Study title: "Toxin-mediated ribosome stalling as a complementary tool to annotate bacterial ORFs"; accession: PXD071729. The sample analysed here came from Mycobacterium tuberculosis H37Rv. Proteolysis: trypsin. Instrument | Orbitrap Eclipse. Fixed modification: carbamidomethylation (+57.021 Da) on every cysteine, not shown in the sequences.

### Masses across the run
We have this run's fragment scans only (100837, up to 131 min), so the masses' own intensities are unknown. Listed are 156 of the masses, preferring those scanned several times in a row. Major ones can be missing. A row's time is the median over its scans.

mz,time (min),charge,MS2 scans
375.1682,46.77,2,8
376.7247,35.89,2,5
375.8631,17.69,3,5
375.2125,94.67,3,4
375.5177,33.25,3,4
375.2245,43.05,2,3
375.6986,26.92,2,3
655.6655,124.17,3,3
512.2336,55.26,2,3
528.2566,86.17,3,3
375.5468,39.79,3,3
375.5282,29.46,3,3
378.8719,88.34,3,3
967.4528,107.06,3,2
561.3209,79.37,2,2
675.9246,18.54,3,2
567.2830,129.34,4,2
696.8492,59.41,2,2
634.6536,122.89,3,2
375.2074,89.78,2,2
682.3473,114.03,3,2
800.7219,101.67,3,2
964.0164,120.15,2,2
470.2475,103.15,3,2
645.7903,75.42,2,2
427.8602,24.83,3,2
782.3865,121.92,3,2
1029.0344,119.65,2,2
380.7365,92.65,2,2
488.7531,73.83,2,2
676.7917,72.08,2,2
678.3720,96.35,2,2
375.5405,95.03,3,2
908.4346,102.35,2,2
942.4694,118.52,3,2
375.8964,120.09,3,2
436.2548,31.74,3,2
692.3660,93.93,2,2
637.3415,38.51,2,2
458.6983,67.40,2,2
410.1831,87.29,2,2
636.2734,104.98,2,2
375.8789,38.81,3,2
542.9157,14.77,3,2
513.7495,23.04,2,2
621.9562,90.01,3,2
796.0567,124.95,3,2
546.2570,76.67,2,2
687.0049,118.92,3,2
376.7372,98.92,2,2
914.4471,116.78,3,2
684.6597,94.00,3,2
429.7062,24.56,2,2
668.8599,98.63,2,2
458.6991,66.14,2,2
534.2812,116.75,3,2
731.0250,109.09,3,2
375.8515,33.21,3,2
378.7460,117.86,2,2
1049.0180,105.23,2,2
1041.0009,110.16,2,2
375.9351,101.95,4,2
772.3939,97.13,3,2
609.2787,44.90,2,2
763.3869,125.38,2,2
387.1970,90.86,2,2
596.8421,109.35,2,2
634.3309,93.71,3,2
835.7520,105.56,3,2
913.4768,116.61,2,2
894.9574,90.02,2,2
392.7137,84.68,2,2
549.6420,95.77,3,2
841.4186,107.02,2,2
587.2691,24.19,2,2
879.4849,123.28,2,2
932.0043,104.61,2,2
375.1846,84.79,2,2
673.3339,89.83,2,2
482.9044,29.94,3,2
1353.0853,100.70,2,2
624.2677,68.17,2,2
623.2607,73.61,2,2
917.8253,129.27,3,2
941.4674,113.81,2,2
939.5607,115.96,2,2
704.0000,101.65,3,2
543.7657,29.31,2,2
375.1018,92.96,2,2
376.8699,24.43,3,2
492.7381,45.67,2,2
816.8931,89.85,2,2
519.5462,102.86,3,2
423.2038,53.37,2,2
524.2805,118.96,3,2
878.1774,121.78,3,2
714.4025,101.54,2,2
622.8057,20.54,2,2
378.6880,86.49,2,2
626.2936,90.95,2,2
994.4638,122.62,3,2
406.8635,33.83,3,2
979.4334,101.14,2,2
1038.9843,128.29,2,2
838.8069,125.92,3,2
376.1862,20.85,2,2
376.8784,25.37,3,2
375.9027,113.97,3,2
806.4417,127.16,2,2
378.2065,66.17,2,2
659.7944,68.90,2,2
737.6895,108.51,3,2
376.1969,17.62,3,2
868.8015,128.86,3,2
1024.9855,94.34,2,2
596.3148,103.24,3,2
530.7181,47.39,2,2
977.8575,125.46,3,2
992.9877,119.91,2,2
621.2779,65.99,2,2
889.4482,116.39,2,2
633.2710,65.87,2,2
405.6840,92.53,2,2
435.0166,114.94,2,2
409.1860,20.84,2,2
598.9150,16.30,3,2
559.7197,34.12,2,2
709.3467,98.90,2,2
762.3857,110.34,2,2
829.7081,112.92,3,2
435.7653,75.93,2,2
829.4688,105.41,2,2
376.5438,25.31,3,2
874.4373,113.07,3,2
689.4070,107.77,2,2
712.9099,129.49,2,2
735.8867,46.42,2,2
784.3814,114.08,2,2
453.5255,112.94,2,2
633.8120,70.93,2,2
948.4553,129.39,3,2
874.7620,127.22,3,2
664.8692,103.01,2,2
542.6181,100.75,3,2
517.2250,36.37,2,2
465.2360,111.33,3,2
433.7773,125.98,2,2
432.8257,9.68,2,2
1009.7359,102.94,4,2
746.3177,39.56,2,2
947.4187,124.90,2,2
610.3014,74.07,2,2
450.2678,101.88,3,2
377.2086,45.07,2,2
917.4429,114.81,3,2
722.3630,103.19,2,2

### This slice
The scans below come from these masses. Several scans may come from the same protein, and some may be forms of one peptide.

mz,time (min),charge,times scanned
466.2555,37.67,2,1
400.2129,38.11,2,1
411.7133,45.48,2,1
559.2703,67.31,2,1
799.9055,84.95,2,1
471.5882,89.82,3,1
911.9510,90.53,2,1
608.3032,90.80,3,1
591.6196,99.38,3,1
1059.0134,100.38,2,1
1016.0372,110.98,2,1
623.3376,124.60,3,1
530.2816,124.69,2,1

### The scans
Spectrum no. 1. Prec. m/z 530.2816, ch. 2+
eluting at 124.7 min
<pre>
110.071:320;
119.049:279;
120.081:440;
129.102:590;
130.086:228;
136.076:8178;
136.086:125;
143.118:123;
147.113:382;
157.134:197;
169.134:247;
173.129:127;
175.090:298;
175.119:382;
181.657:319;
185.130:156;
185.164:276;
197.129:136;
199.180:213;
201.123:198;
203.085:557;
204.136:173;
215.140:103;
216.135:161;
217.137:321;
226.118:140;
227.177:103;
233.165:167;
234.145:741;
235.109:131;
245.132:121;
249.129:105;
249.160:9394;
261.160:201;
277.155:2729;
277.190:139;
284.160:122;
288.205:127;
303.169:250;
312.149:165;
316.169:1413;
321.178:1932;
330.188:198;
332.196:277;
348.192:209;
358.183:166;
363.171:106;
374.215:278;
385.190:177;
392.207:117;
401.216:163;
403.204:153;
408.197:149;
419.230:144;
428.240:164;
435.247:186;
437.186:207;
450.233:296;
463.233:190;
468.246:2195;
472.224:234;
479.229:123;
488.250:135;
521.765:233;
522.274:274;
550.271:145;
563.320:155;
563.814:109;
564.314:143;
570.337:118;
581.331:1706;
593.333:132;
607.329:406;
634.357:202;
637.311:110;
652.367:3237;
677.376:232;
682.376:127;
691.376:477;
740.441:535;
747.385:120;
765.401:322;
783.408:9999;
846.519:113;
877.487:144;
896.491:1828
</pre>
Peak labels:
ion	m/z
y1	147.11
y2	234.15
y3	321.18
y4	468.25
y5	581.33
y6	652.37
y7	783.41
y7(2+)	392.21
y8	896.49
b2	277.16
b3	408.20
b4	479.23
y1-18	129.10
y1-17	130.09
y2-18	216.14
y3-18	303.17
y4-18	450.23
y5-18	563.32
y6-18	634.36
y7-18	765.40
a2	249.16
p-17(2+)	521.77
int(AL-28)	157.13
int(MA-28)	175.09
int(AL)	185.13
int(MA)	203.09
int(LM-28)	217.14
int(LF-28)	233.17
int(FS)	235.11
int(LM)	245.13
int(LF)	261.16
int(LMA)	316.17
int(ALF)	332.20
int(LFS)	348.19
int(ALFS)	419.23
Imm-F	120.08
Imm-Y	136.08
Peptide matches:
- YLMALFSSK, probability 0.99
Protein: PspA protein (pspA, P9WHP5)

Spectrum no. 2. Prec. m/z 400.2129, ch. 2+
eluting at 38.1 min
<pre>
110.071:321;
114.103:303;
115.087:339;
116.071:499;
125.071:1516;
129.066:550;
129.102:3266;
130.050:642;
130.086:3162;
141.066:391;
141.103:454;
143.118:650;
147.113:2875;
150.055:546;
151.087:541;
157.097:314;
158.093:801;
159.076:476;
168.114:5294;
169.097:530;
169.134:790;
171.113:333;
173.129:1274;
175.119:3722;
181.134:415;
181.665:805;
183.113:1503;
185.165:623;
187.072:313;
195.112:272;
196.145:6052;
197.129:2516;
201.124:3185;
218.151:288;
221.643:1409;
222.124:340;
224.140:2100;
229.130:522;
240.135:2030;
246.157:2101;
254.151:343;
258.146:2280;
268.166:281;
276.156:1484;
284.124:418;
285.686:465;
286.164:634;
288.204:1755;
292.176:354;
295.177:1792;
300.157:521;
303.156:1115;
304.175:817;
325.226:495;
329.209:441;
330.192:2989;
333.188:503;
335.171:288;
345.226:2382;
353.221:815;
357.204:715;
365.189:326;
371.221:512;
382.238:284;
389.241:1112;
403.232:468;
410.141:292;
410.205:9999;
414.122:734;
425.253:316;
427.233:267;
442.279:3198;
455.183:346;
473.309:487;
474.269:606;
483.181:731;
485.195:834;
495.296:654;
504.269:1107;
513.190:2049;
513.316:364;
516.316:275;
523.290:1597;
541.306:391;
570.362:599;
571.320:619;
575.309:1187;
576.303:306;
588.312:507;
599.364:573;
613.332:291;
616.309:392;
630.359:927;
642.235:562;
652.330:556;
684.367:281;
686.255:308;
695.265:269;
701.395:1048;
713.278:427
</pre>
Peak labels:
ion	m/z
y1	147.11
y2	276.16
y3	389.24
y4	504.27
y5	575.31
y1-18	129.10
y1-17	130.09
y2-18	258.15
a2	197.13
a3	268.17
Peptide matches:
- [-17.0265]-QLADIEK, probability 0.90
Protein: PspA protein (pspA, P9WHP5)

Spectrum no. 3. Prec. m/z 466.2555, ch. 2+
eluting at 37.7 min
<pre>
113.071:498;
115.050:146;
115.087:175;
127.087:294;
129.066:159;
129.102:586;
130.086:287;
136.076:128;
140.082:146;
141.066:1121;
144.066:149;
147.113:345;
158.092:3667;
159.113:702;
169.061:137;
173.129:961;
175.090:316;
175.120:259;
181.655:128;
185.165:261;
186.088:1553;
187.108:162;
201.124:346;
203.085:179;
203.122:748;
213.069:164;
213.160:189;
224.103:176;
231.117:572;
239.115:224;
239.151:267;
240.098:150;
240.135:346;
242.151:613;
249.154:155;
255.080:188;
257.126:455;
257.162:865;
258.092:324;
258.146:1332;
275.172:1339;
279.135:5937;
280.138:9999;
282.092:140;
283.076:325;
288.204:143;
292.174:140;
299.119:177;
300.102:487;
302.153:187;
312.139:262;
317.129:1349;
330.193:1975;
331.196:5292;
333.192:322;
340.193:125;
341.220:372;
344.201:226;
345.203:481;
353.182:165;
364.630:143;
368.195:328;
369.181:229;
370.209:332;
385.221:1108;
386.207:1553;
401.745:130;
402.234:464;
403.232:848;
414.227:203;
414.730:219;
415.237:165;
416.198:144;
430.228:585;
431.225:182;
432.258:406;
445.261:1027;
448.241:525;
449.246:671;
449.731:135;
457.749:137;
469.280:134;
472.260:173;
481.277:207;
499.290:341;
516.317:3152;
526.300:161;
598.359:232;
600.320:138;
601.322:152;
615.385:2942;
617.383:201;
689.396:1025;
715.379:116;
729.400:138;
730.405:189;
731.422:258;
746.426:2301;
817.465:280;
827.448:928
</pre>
Peak labels:
ion	m/z
y1	147.11
y2	275.17
y3	403.23
y4	516.32
y5	615.39
y6	746.43
y7	817.47
b2	186.09
b3	317.13
b4	416.20
y1-18	129.10
y1-17	130.09
y2-18	257.16
y2-17	258.15
y3-18	385.22
y3-17	386.21
y4-17	499.29
y5-17	598.36
y6-17	729.40
b2-17	169.06
b3-18	299.12
b3-17	300.10
a2	158.09
p-17(2+)	457.75
int(AMV)	302.15
int(VLQ)	341.22
int(MVL)	344.20
int(LQQ)	370.21
int(AMVL)	415.24
int(VLQQ)	469.28
int(MVLQ)	472.26
Peptide matches:
- NAMVLQQK, probability 0.99
Protein: PspA protein (pspA, P9WHP5)

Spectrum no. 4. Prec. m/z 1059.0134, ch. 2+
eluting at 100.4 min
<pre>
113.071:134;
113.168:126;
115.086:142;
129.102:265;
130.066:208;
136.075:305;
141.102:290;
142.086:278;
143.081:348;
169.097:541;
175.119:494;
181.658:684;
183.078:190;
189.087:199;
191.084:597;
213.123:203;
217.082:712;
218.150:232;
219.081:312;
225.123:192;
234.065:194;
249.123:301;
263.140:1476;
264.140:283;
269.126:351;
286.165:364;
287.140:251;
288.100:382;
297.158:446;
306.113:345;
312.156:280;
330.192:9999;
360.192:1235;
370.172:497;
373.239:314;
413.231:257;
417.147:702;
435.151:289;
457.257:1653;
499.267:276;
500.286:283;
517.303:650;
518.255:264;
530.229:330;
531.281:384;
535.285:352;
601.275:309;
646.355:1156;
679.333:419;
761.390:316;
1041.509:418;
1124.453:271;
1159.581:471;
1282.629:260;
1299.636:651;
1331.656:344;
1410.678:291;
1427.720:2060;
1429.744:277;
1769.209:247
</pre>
Peak labels:
ion	m/z
y4	517.30
y5	646.36
y6	761.39
y10	1159.58
y13	1427.72
b2	219.08
b3	306.11
b4	435.15
y1-18	129.10
y4-17	500.29
y9-17	1041.51
y13-17	1410.68
b3-18	288.10
b4-18	417.15
b5-18	530.23
b6-18	601.28
a2	191.08
int(PGN)	269.13
int(AAPG)	297.16
int(PGNT)	370.17
Peptide matches:
- SMSELAAPGNTPSLDEVRDK, probability 0.90
Protein: PspA protein (pspA, P9WHP5)

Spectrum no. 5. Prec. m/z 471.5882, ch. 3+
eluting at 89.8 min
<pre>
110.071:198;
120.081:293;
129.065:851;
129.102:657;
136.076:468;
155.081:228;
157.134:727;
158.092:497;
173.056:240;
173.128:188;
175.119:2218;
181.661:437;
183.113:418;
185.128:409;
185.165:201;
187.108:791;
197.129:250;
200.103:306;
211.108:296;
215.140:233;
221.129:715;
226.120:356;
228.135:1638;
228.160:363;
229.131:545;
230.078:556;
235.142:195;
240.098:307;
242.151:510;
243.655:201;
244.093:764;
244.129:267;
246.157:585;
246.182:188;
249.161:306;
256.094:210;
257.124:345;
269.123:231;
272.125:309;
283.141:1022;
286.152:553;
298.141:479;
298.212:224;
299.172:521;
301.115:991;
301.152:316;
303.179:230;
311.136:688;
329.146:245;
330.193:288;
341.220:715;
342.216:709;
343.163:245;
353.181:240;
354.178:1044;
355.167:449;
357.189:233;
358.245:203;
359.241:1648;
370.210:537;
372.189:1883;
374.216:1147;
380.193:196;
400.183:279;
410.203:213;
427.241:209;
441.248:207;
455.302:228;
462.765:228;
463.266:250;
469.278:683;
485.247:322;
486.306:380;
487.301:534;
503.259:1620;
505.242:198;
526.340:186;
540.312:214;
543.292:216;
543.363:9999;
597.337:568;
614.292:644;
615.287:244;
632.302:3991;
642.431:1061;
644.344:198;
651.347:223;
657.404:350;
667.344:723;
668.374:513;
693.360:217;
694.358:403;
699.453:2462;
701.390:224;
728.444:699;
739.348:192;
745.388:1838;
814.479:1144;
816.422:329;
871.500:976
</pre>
Peak labels:
ion	m/z
y1	175.12
y2	303.18
y3	374.22
y4	503.26
y5	632.30
y6	745.39
y7	816.42
b2	228.14
b3	341.22
b4	469.28
b5	597.34
b6	668.37
y1-17	158.09
y2-17	286.15
y3-17	357.19
y4-18	485.25
y5-18	614.29
b2-17	211.11
b6-17	651.35
int(EAQ-18)	311.14
int(EAQ)	329.15
int(QIQ)	370.21
int(IQQA)	441.25
Peptide matches:
- VQIQQAIEEAQR, probability 0.99
Protein: PspA protein (pspA, P9WHP5)
Likely also present: AGDGVAILAR, 2+, precursor 471.77. Ions: b2 129.07, b3 244.09, y2 246.16, b4 301.12, y3 359.24, b5 400.18, y5 543.36, y6 642.43, y7 699.45, y8 814.48, y9 871.50

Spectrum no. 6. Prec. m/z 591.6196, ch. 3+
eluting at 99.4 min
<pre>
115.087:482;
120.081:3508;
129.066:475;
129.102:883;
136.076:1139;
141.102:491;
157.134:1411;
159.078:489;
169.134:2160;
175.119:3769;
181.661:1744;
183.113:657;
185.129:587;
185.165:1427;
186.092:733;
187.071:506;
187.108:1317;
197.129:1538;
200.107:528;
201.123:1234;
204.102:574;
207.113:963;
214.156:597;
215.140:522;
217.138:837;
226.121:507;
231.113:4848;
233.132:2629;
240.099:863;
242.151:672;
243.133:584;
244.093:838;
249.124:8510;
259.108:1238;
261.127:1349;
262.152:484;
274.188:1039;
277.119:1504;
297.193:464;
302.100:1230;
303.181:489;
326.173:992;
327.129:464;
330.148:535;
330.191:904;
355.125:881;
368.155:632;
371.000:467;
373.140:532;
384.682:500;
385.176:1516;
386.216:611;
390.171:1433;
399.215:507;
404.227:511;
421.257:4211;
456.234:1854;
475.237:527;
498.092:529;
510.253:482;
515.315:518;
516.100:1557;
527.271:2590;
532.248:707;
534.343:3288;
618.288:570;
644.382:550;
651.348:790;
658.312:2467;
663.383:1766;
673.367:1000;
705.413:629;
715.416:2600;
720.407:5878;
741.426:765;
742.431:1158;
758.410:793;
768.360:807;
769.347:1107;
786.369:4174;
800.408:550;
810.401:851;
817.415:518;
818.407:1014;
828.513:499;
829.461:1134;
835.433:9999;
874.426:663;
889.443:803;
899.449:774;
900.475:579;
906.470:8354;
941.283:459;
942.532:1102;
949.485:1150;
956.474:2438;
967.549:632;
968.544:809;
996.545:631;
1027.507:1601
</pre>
Peak labels:
ion	m/z
y1	175.12
y2	262.15
y3	399.22
y3(2+)	200.11
y4	456.23
y5	527.27
y6	658.31
y7	786.37
y8	899.45
y9	956.47
y10	1027.51
b2	261.13
b3	390.17
b5	618.29
y7-18	768.36
y7-17	769.35
y7-18(2+)	384.68
y7-17(2+)	385.18
b2-64	197.13
b3-64	326.17
b8-64	810.40
a2	233.13
int(AGI)	242.15
Peptide matches:
- M[+15.9949]LEVEQAGIQMAGHSR, probability 0.99
Protein: PspA protein (pspA, P9WHP5)

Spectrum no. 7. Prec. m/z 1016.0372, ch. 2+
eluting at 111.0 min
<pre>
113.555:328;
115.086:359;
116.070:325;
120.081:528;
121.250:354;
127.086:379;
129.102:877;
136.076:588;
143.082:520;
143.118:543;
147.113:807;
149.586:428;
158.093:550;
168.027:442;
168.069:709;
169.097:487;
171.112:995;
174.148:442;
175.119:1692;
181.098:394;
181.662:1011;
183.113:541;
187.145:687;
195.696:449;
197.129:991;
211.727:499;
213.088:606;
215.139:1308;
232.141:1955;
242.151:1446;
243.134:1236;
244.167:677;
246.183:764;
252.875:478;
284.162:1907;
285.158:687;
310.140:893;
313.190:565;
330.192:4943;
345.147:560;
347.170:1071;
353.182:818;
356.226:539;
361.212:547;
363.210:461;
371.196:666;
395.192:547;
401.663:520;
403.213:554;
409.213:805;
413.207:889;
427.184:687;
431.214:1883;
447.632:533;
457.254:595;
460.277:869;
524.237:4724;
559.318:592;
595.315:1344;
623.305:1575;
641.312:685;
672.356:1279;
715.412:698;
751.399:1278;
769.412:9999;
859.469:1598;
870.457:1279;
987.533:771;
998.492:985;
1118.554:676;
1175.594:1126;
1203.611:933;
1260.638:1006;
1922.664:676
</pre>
Peak labels:
ion	m/z
y1	147.11
y2	246.18
y3	361.21
y4	460.28
y7	769.41
y8	870.46
y11	1203.61
y12	1260.64
b4	431.21
b6	672.36
y1-18	129.10
y7-18	751.40
b3-18	284.16
b4-18	413.21
int(QVG)	285.16
int(PPD)	310.14
int(PDVD)	427.18
int(PPDVD)	524.24
int(PPDVDV)	623.31
Imm-Y	136.08
Peptide matches:
- STLELQVGYGLTPPDVDVK, probability 0.99
Protein: Putative S-adenosyl-L-methionine-dependent methyltransferase Rv1896c (Rv1896c, P9WFH7)

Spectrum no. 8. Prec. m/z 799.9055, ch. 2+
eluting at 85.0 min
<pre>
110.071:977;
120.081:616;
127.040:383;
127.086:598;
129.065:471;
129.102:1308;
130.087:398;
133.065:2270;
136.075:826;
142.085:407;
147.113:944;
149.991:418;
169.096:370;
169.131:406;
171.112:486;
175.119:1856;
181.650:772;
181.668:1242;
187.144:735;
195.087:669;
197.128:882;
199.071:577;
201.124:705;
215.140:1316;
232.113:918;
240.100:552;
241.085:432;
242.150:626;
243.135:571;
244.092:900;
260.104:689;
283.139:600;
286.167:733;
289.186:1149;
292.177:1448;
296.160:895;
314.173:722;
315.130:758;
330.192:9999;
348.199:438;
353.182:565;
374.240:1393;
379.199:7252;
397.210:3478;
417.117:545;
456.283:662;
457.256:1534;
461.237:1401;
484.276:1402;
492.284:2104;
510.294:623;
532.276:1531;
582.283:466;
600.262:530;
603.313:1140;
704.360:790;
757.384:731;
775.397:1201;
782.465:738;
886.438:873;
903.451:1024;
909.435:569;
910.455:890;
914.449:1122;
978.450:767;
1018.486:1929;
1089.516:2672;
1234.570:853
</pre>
Peak labels:
ion	m/z
y1	147.11
y3	289.19
y5	461.24
y6	532.28
y7	603.31
y8	704.36
y9	775.40
y10	903.45
y11	1018.49
y12	1089.52
b3	296.16
b4	397.21
b5	510.29
y1-18	129.10
y1-17	130.09
y2-17	201.12
y9-18	757.38
y10-17	886.44
b4-18	379.20
b5-18	492.28
int(AGD)	244.09
int(ADQ)	315.13
Peptide matches:
- [-17.0265]-QALTLADQATAAGDAAK, probability 0.99
Protein: PspA protein (pspA, P9WHP5)

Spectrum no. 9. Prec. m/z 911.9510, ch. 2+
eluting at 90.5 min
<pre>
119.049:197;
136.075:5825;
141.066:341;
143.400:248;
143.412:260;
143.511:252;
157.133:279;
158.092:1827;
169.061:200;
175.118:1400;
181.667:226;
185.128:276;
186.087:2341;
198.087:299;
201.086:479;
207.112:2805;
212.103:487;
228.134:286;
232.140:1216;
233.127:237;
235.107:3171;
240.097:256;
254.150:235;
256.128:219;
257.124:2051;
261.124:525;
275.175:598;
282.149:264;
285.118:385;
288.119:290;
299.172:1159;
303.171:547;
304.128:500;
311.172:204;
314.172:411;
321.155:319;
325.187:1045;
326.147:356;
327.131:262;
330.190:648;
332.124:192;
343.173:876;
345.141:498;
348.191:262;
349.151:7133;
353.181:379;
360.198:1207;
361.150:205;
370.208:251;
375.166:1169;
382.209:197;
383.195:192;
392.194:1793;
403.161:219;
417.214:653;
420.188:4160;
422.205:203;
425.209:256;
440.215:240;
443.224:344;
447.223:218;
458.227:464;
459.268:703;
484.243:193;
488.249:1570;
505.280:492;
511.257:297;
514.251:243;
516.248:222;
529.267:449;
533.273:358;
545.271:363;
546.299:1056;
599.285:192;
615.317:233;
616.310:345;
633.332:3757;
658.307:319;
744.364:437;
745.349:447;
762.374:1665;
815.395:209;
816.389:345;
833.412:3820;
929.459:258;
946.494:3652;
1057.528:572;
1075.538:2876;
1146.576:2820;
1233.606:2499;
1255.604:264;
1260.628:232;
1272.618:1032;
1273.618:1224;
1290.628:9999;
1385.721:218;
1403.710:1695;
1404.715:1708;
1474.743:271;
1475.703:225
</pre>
Peak labels:
ion	m/z
y1	175.12
y2	232.14
y3	360.20
y4	459.27
y5	546.30
y6	633.33
y7	762.37
y8	833.41
y9	946.49
y10	1075.54
y11	1146.58
y12	1233.61
y13	1290.63
y14	1403.71
y15	1474.74
b2	235.11
b3	349.15
b4	420.19
b5	533.27
y1-17	158.09
y3-17	343.17
y6-18	615.32
y6-17	616.31
y7-18	744.36
y7-17	745.35
y8-18	815.40
y8-17	816.39
y10-18	1057.53
y13-18	1272.62
b3-17	332.12
b4-17	403.16
b5-17	516.25
a2	207.11
a3	321.16
a4	392.19
a5	505.28
int(AI-28)	157.13
int(AI)	185.13
int(AN)	186.09
int(AE)	201.09
int(VQ)	228.13
int(ANA)	257.12
int(SAE)	288.12
int(NAI)	299.17
int(AEL)	314.17
int(GSAE)	345.14
int(ANAI)	370.21
Imm-Y	136.08
y13-18 iso1	1273.62
y14 iso1	1404.72
Peptide matches:
- YANAIGSAELAESSVQGR, probability 0.99
Protein: PspA protein (pspA, P9WHP5)

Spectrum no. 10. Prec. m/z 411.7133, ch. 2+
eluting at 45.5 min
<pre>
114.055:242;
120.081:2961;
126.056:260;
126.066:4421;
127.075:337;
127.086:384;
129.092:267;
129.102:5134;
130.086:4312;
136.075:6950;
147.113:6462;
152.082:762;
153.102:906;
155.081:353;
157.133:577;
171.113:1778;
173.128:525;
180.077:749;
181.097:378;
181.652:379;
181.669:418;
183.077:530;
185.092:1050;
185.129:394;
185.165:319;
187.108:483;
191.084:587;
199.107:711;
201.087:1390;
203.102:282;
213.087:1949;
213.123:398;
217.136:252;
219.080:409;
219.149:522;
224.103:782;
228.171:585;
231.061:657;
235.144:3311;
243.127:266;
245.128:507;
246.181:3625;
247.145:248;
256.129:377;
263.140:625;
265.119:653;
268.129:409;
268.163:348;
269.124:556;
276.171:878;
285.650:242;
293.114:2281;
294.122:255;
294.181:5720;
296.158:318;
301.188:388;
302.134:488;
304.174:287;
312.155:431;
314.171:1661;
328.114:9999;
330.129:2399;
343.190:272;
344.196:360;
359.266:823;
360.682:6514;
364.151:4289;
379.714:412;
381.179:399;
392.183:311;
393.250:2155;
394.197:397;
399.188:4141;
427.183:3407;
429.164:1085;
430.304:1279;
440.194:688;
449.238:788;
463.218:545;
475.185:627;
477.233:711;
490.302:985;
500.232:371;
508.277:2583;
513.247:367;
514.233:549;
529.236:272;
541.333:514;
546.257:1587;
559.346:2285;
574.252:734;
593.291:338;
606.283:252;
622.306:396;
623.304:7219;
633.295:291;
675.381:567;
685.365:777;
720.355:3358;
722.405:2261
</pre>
Peak labels:
ion	m/z
y1	147.11
y2	246.18
y3	393.25
y4	490.30
y6	675.38
b2	219.08
y1-18	129.10
y1-17	130.09
y2-18	228.17
b2-64	155.08
b3-64	269.12
b5-64	513.25
a2	191.08
p-64(2+)	379.71
Imm-F	120.08
Peptide matches:
- M[+15.9949]ANPFVK, probability 0.99
Protein: PspA protein (pspA, P9WHP5)
Likely also present: VYEAIVK, 2+, precursor 411.24. Ions: b2 263.14, y3 359.27, b3 392.18, y4 430.30, b4 463.22, y5 559.35, y6 722.41

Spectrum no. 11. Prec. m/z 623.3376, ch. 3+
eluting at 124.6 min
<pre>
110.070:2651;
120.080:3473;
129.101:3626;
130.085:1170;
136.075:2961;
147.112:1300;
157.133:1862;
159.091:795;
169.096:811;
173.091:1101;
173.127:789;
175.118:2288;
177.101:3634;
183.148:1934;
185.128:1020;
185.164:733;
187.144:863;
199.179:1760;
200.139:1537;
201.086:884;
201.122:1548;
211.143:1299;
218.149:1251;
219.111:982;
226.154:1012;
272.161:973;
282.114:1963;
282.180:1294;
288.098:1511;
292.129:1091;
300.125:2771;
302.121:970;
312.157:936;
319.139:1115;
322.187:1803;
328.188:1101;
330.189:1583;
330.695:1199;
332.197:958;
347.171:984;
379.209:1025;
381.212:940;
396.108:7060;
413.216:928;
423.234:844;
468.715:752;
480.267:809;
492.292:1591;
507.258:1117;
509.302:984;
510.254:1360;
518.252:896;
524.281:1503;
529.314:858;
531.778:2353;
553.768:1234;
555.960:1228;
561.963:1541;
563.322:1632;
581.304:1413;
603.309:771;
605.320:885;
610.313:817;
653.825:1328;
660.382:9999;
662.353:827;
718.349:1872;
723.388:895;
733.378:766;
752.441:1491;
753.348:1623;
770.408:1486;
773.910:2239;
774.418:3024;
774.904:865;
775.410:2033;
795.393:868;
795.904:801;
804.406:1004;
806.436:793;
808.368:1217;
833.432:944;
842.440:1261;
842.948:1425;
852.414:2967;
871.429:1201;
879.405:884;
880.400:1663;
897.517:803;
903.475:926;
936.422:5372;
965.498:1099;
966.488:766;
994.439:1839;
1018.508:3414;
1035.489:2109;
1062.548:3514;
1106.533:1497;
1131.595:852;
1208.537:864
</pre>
Peak labels:
ion	m/z
y1	147.11
y2	218.15
y3	381.21
y4	510.25
y6	753.35
y7	852.41
y8	965.50
y9	1062.55
y9(2+)	531.78
y13(2+)	723.39
y14(2+)	773.91
y15(2+)	842.44
y15(3+)	561.96
b2	185.13
b3	322.19
b4	423.23
b5	524.28
b6	581.30
b8	806.44
y1-18	129.10
y1-17	130.09
y2-18	200.14
y2-17	201.12
y15-18(2+)	833.43
a2	157.13
Imm-H	110.07
Imm-Y	136.08
y14(2+) iso1	774.42
y15(2+) iso1	842.95
Peptide matches:
- ALHTTGPKPLVQDEYAK, probability 0.99
Protein: Putative S-adenosyl-L-methionine-dependent methyltransferase Rv1896c (Rv1896c, P9WFH7)
Likely also present: AEIDHWQNVDPALFGR, 3+, precursor 623.31. Ions: y1 175.12, b2 201.09, y3 379.21, y4 492.29, y6 660.38, y7 775.41, b7 880.40, b8 994.44, b10 1208.54

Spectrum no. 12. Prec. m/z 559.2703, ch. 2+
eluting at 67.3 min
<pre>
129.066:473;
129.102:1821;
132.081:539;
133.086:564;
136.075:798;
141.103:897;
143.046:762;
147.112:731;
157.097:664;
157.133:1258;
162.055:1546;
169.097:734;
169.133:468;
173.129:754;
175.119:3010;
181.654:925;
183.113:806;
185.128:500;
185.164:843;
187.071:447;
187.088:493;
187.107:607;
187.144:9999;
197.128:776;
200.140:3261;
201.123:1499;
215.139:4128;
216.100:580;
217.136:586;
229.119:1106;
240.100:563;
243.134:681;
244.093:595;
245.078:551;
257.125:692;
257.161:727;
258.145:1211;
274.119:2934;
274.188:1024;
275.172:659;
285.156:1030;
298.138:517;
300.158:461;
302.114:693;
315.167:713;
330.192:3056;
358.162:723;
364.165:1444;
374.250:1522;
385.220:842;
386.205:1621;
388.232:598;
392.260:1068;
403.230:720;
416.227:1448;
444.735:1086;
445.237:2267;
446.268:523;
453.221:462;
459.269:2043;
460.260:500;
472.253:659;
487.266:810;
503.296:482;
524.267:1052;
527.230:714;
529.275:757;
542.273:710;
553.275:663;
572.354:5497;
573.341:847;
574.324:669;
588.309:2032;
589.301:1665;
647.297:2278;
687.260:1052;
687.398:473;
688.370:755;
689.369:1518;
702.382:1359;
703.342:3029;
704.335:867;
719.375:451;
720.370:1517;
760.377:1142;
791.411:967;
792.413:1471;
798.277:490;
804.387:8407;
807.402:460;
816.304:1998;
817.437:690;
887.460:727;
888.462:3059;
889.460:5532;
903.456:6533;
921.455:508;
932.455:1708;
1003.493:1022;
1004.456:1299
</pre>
Peak labels:
ion	m/z
y1	175.12
y4	416.23
y5	487.27
y6	647.30
y7	760.38
y9	1004.46
b2	229.12
b3	358.16
a2	201.12
Peptide matches:
- IDELCAPGSR, probability 0.90
Protein: Putative S-adenosyl-L-methionine-dependent methyltransferase Rv1896c (Rv1896c, P9WFH7)
Likely also present: TLVTDEAAAAR, 2+, precursor 559.30. Ions: b2 215.14, y4 388.23, y5 459.27, y6 588.31, y7 703.34, y8 804.39, y9 903.46

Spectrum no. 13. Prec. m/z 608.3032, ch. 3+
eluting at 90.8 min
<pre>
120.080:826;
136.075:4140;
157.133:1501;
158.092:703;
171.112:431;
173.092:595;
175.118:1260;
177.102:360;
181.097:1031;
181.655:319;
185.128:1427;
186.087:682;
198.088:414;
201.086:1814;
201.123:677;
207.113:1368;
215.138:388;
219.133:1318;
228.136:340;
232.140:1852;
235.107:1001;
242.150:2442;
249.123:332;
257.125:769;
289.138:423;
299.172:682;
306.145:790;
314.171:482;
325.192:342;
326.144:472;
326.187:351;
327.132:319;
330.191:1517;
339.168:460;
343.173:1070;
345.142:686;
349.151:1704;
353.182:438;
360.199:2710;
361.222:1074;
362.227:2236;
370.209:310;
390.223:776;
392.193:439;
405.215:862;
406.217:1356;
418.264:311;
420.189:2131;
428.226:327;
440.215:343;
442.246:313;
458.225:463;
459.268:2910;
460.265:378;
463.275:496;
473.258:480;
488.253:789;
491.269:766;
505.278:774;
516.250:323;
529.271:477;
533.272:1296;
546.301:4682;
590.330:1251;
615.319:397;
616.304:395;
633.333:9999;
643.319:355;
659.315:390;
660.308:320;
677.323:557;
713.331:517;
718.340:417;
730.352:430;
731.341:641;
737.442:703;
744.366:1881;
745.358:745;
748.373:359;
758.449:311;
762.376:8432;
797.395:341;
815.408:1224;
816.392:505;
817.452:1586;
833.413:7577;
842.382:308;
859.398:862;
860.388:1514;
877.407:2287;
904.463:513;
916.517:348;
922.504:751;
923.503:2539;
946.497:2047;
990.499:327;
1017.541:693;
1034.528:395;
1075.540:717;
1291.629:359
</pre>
The same neutral mass as scan 9, in a different charge state and at about the same time. Recurring here: that scan's y3, y4, y5, y6, y7, y8, y9 and y10.
Peak labels:
ion	m/z
y1	175.12
y2	232.14
y3	360.20
y4	459.27
y5	546.30
y6	633.33
y7	762.38
y8	833.41
y9	946.50
y10	1075.54
b2	235.11
b3	349.15
b4	420.19
b5	533.27
b7	677.32
b9	877.41
b10	990.50
y1-17	158.09
y3-17	343.17
y4-17	442.25
y5-17	529.27
y6-18	615.32
y6-17	616.30
y7-18	744.37
y8-18	815.41
y8-17	816.39
b5-17	516.25
b7-18	659.32
b8-18	730.35
b8-17	731.34
b9-18	859.40
b9-17	860.39
a2	207.11
a4	392.19
a5	505.28
int(AI-28)	157.13
int(IG)	171.11
int(AE-28)	173.09
int(AI)	185.13
int(AN)	186.09
int(AE)	201.09
int(VQ)	228.14
int(AIG)	242.15
int(ANA)	257.13
int(NAI)	299.17
int(AEL)	314.17
int(GSAE)	345.14
int(ANAI)	370.21
Imm-Y	136.08
Peptide matches:
- YANAIGSAELAESSVQGR, probability 0.99
Protein: PspA protein (pspA, P9WHP5)

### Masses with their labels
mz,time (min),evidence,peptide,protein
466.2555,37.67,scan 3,NAMVLQQK,pspA
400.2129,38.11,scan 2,[-17.0265]-QLADIEK,pspA
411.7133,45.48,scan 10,M[+15.9949]ANPFVK,pspA
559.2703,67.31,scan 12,IDELCAPGSR,Rv1896c
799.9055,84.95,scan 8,[-17.0265]-QALTLADQATAAGDAAK,pspA
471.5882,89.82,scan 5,VQIQQAIEEAQR,pspA
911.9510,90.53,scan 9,YANAIGSAELAESSVQGR,pspA
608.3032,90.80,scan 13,YANAIGSAELAESSVQGR,pspA
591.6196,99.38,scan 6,M[+15.9949]LEVEQAGIQMAGHSR,pspA
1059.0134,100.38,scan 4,SMSELAAPGNTPSLDEVRDK,pspA
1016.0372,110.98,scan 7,STLELQVGYGLTPPDVDVK,Rv1896c
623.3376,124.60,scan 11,ALHTTGPKPLVQDEYAK,Rv1896c
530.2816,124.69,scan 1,YLMALFSSK,pspA

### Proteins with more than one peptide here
- Scans 1, 2, 3, 4, 5, 6, 8, 9, 10 and 13: 9 peptides of PspA protein (pspA, P9WHP5). These scans cover residues 1-7, 11-19, 28-39, 65-71, 78-94, 140-147, 173-192 and 197-230 of its 270 residues.
- Scans 7, 11 and 12: 3 peptides of Putative S-adenosyl-L-methionine-dependent methyltransferase Rv1896c (Rv1896c, P9WFH7). These scans cover residues 34-50, 201-210 and 270-288 of its 303 residues.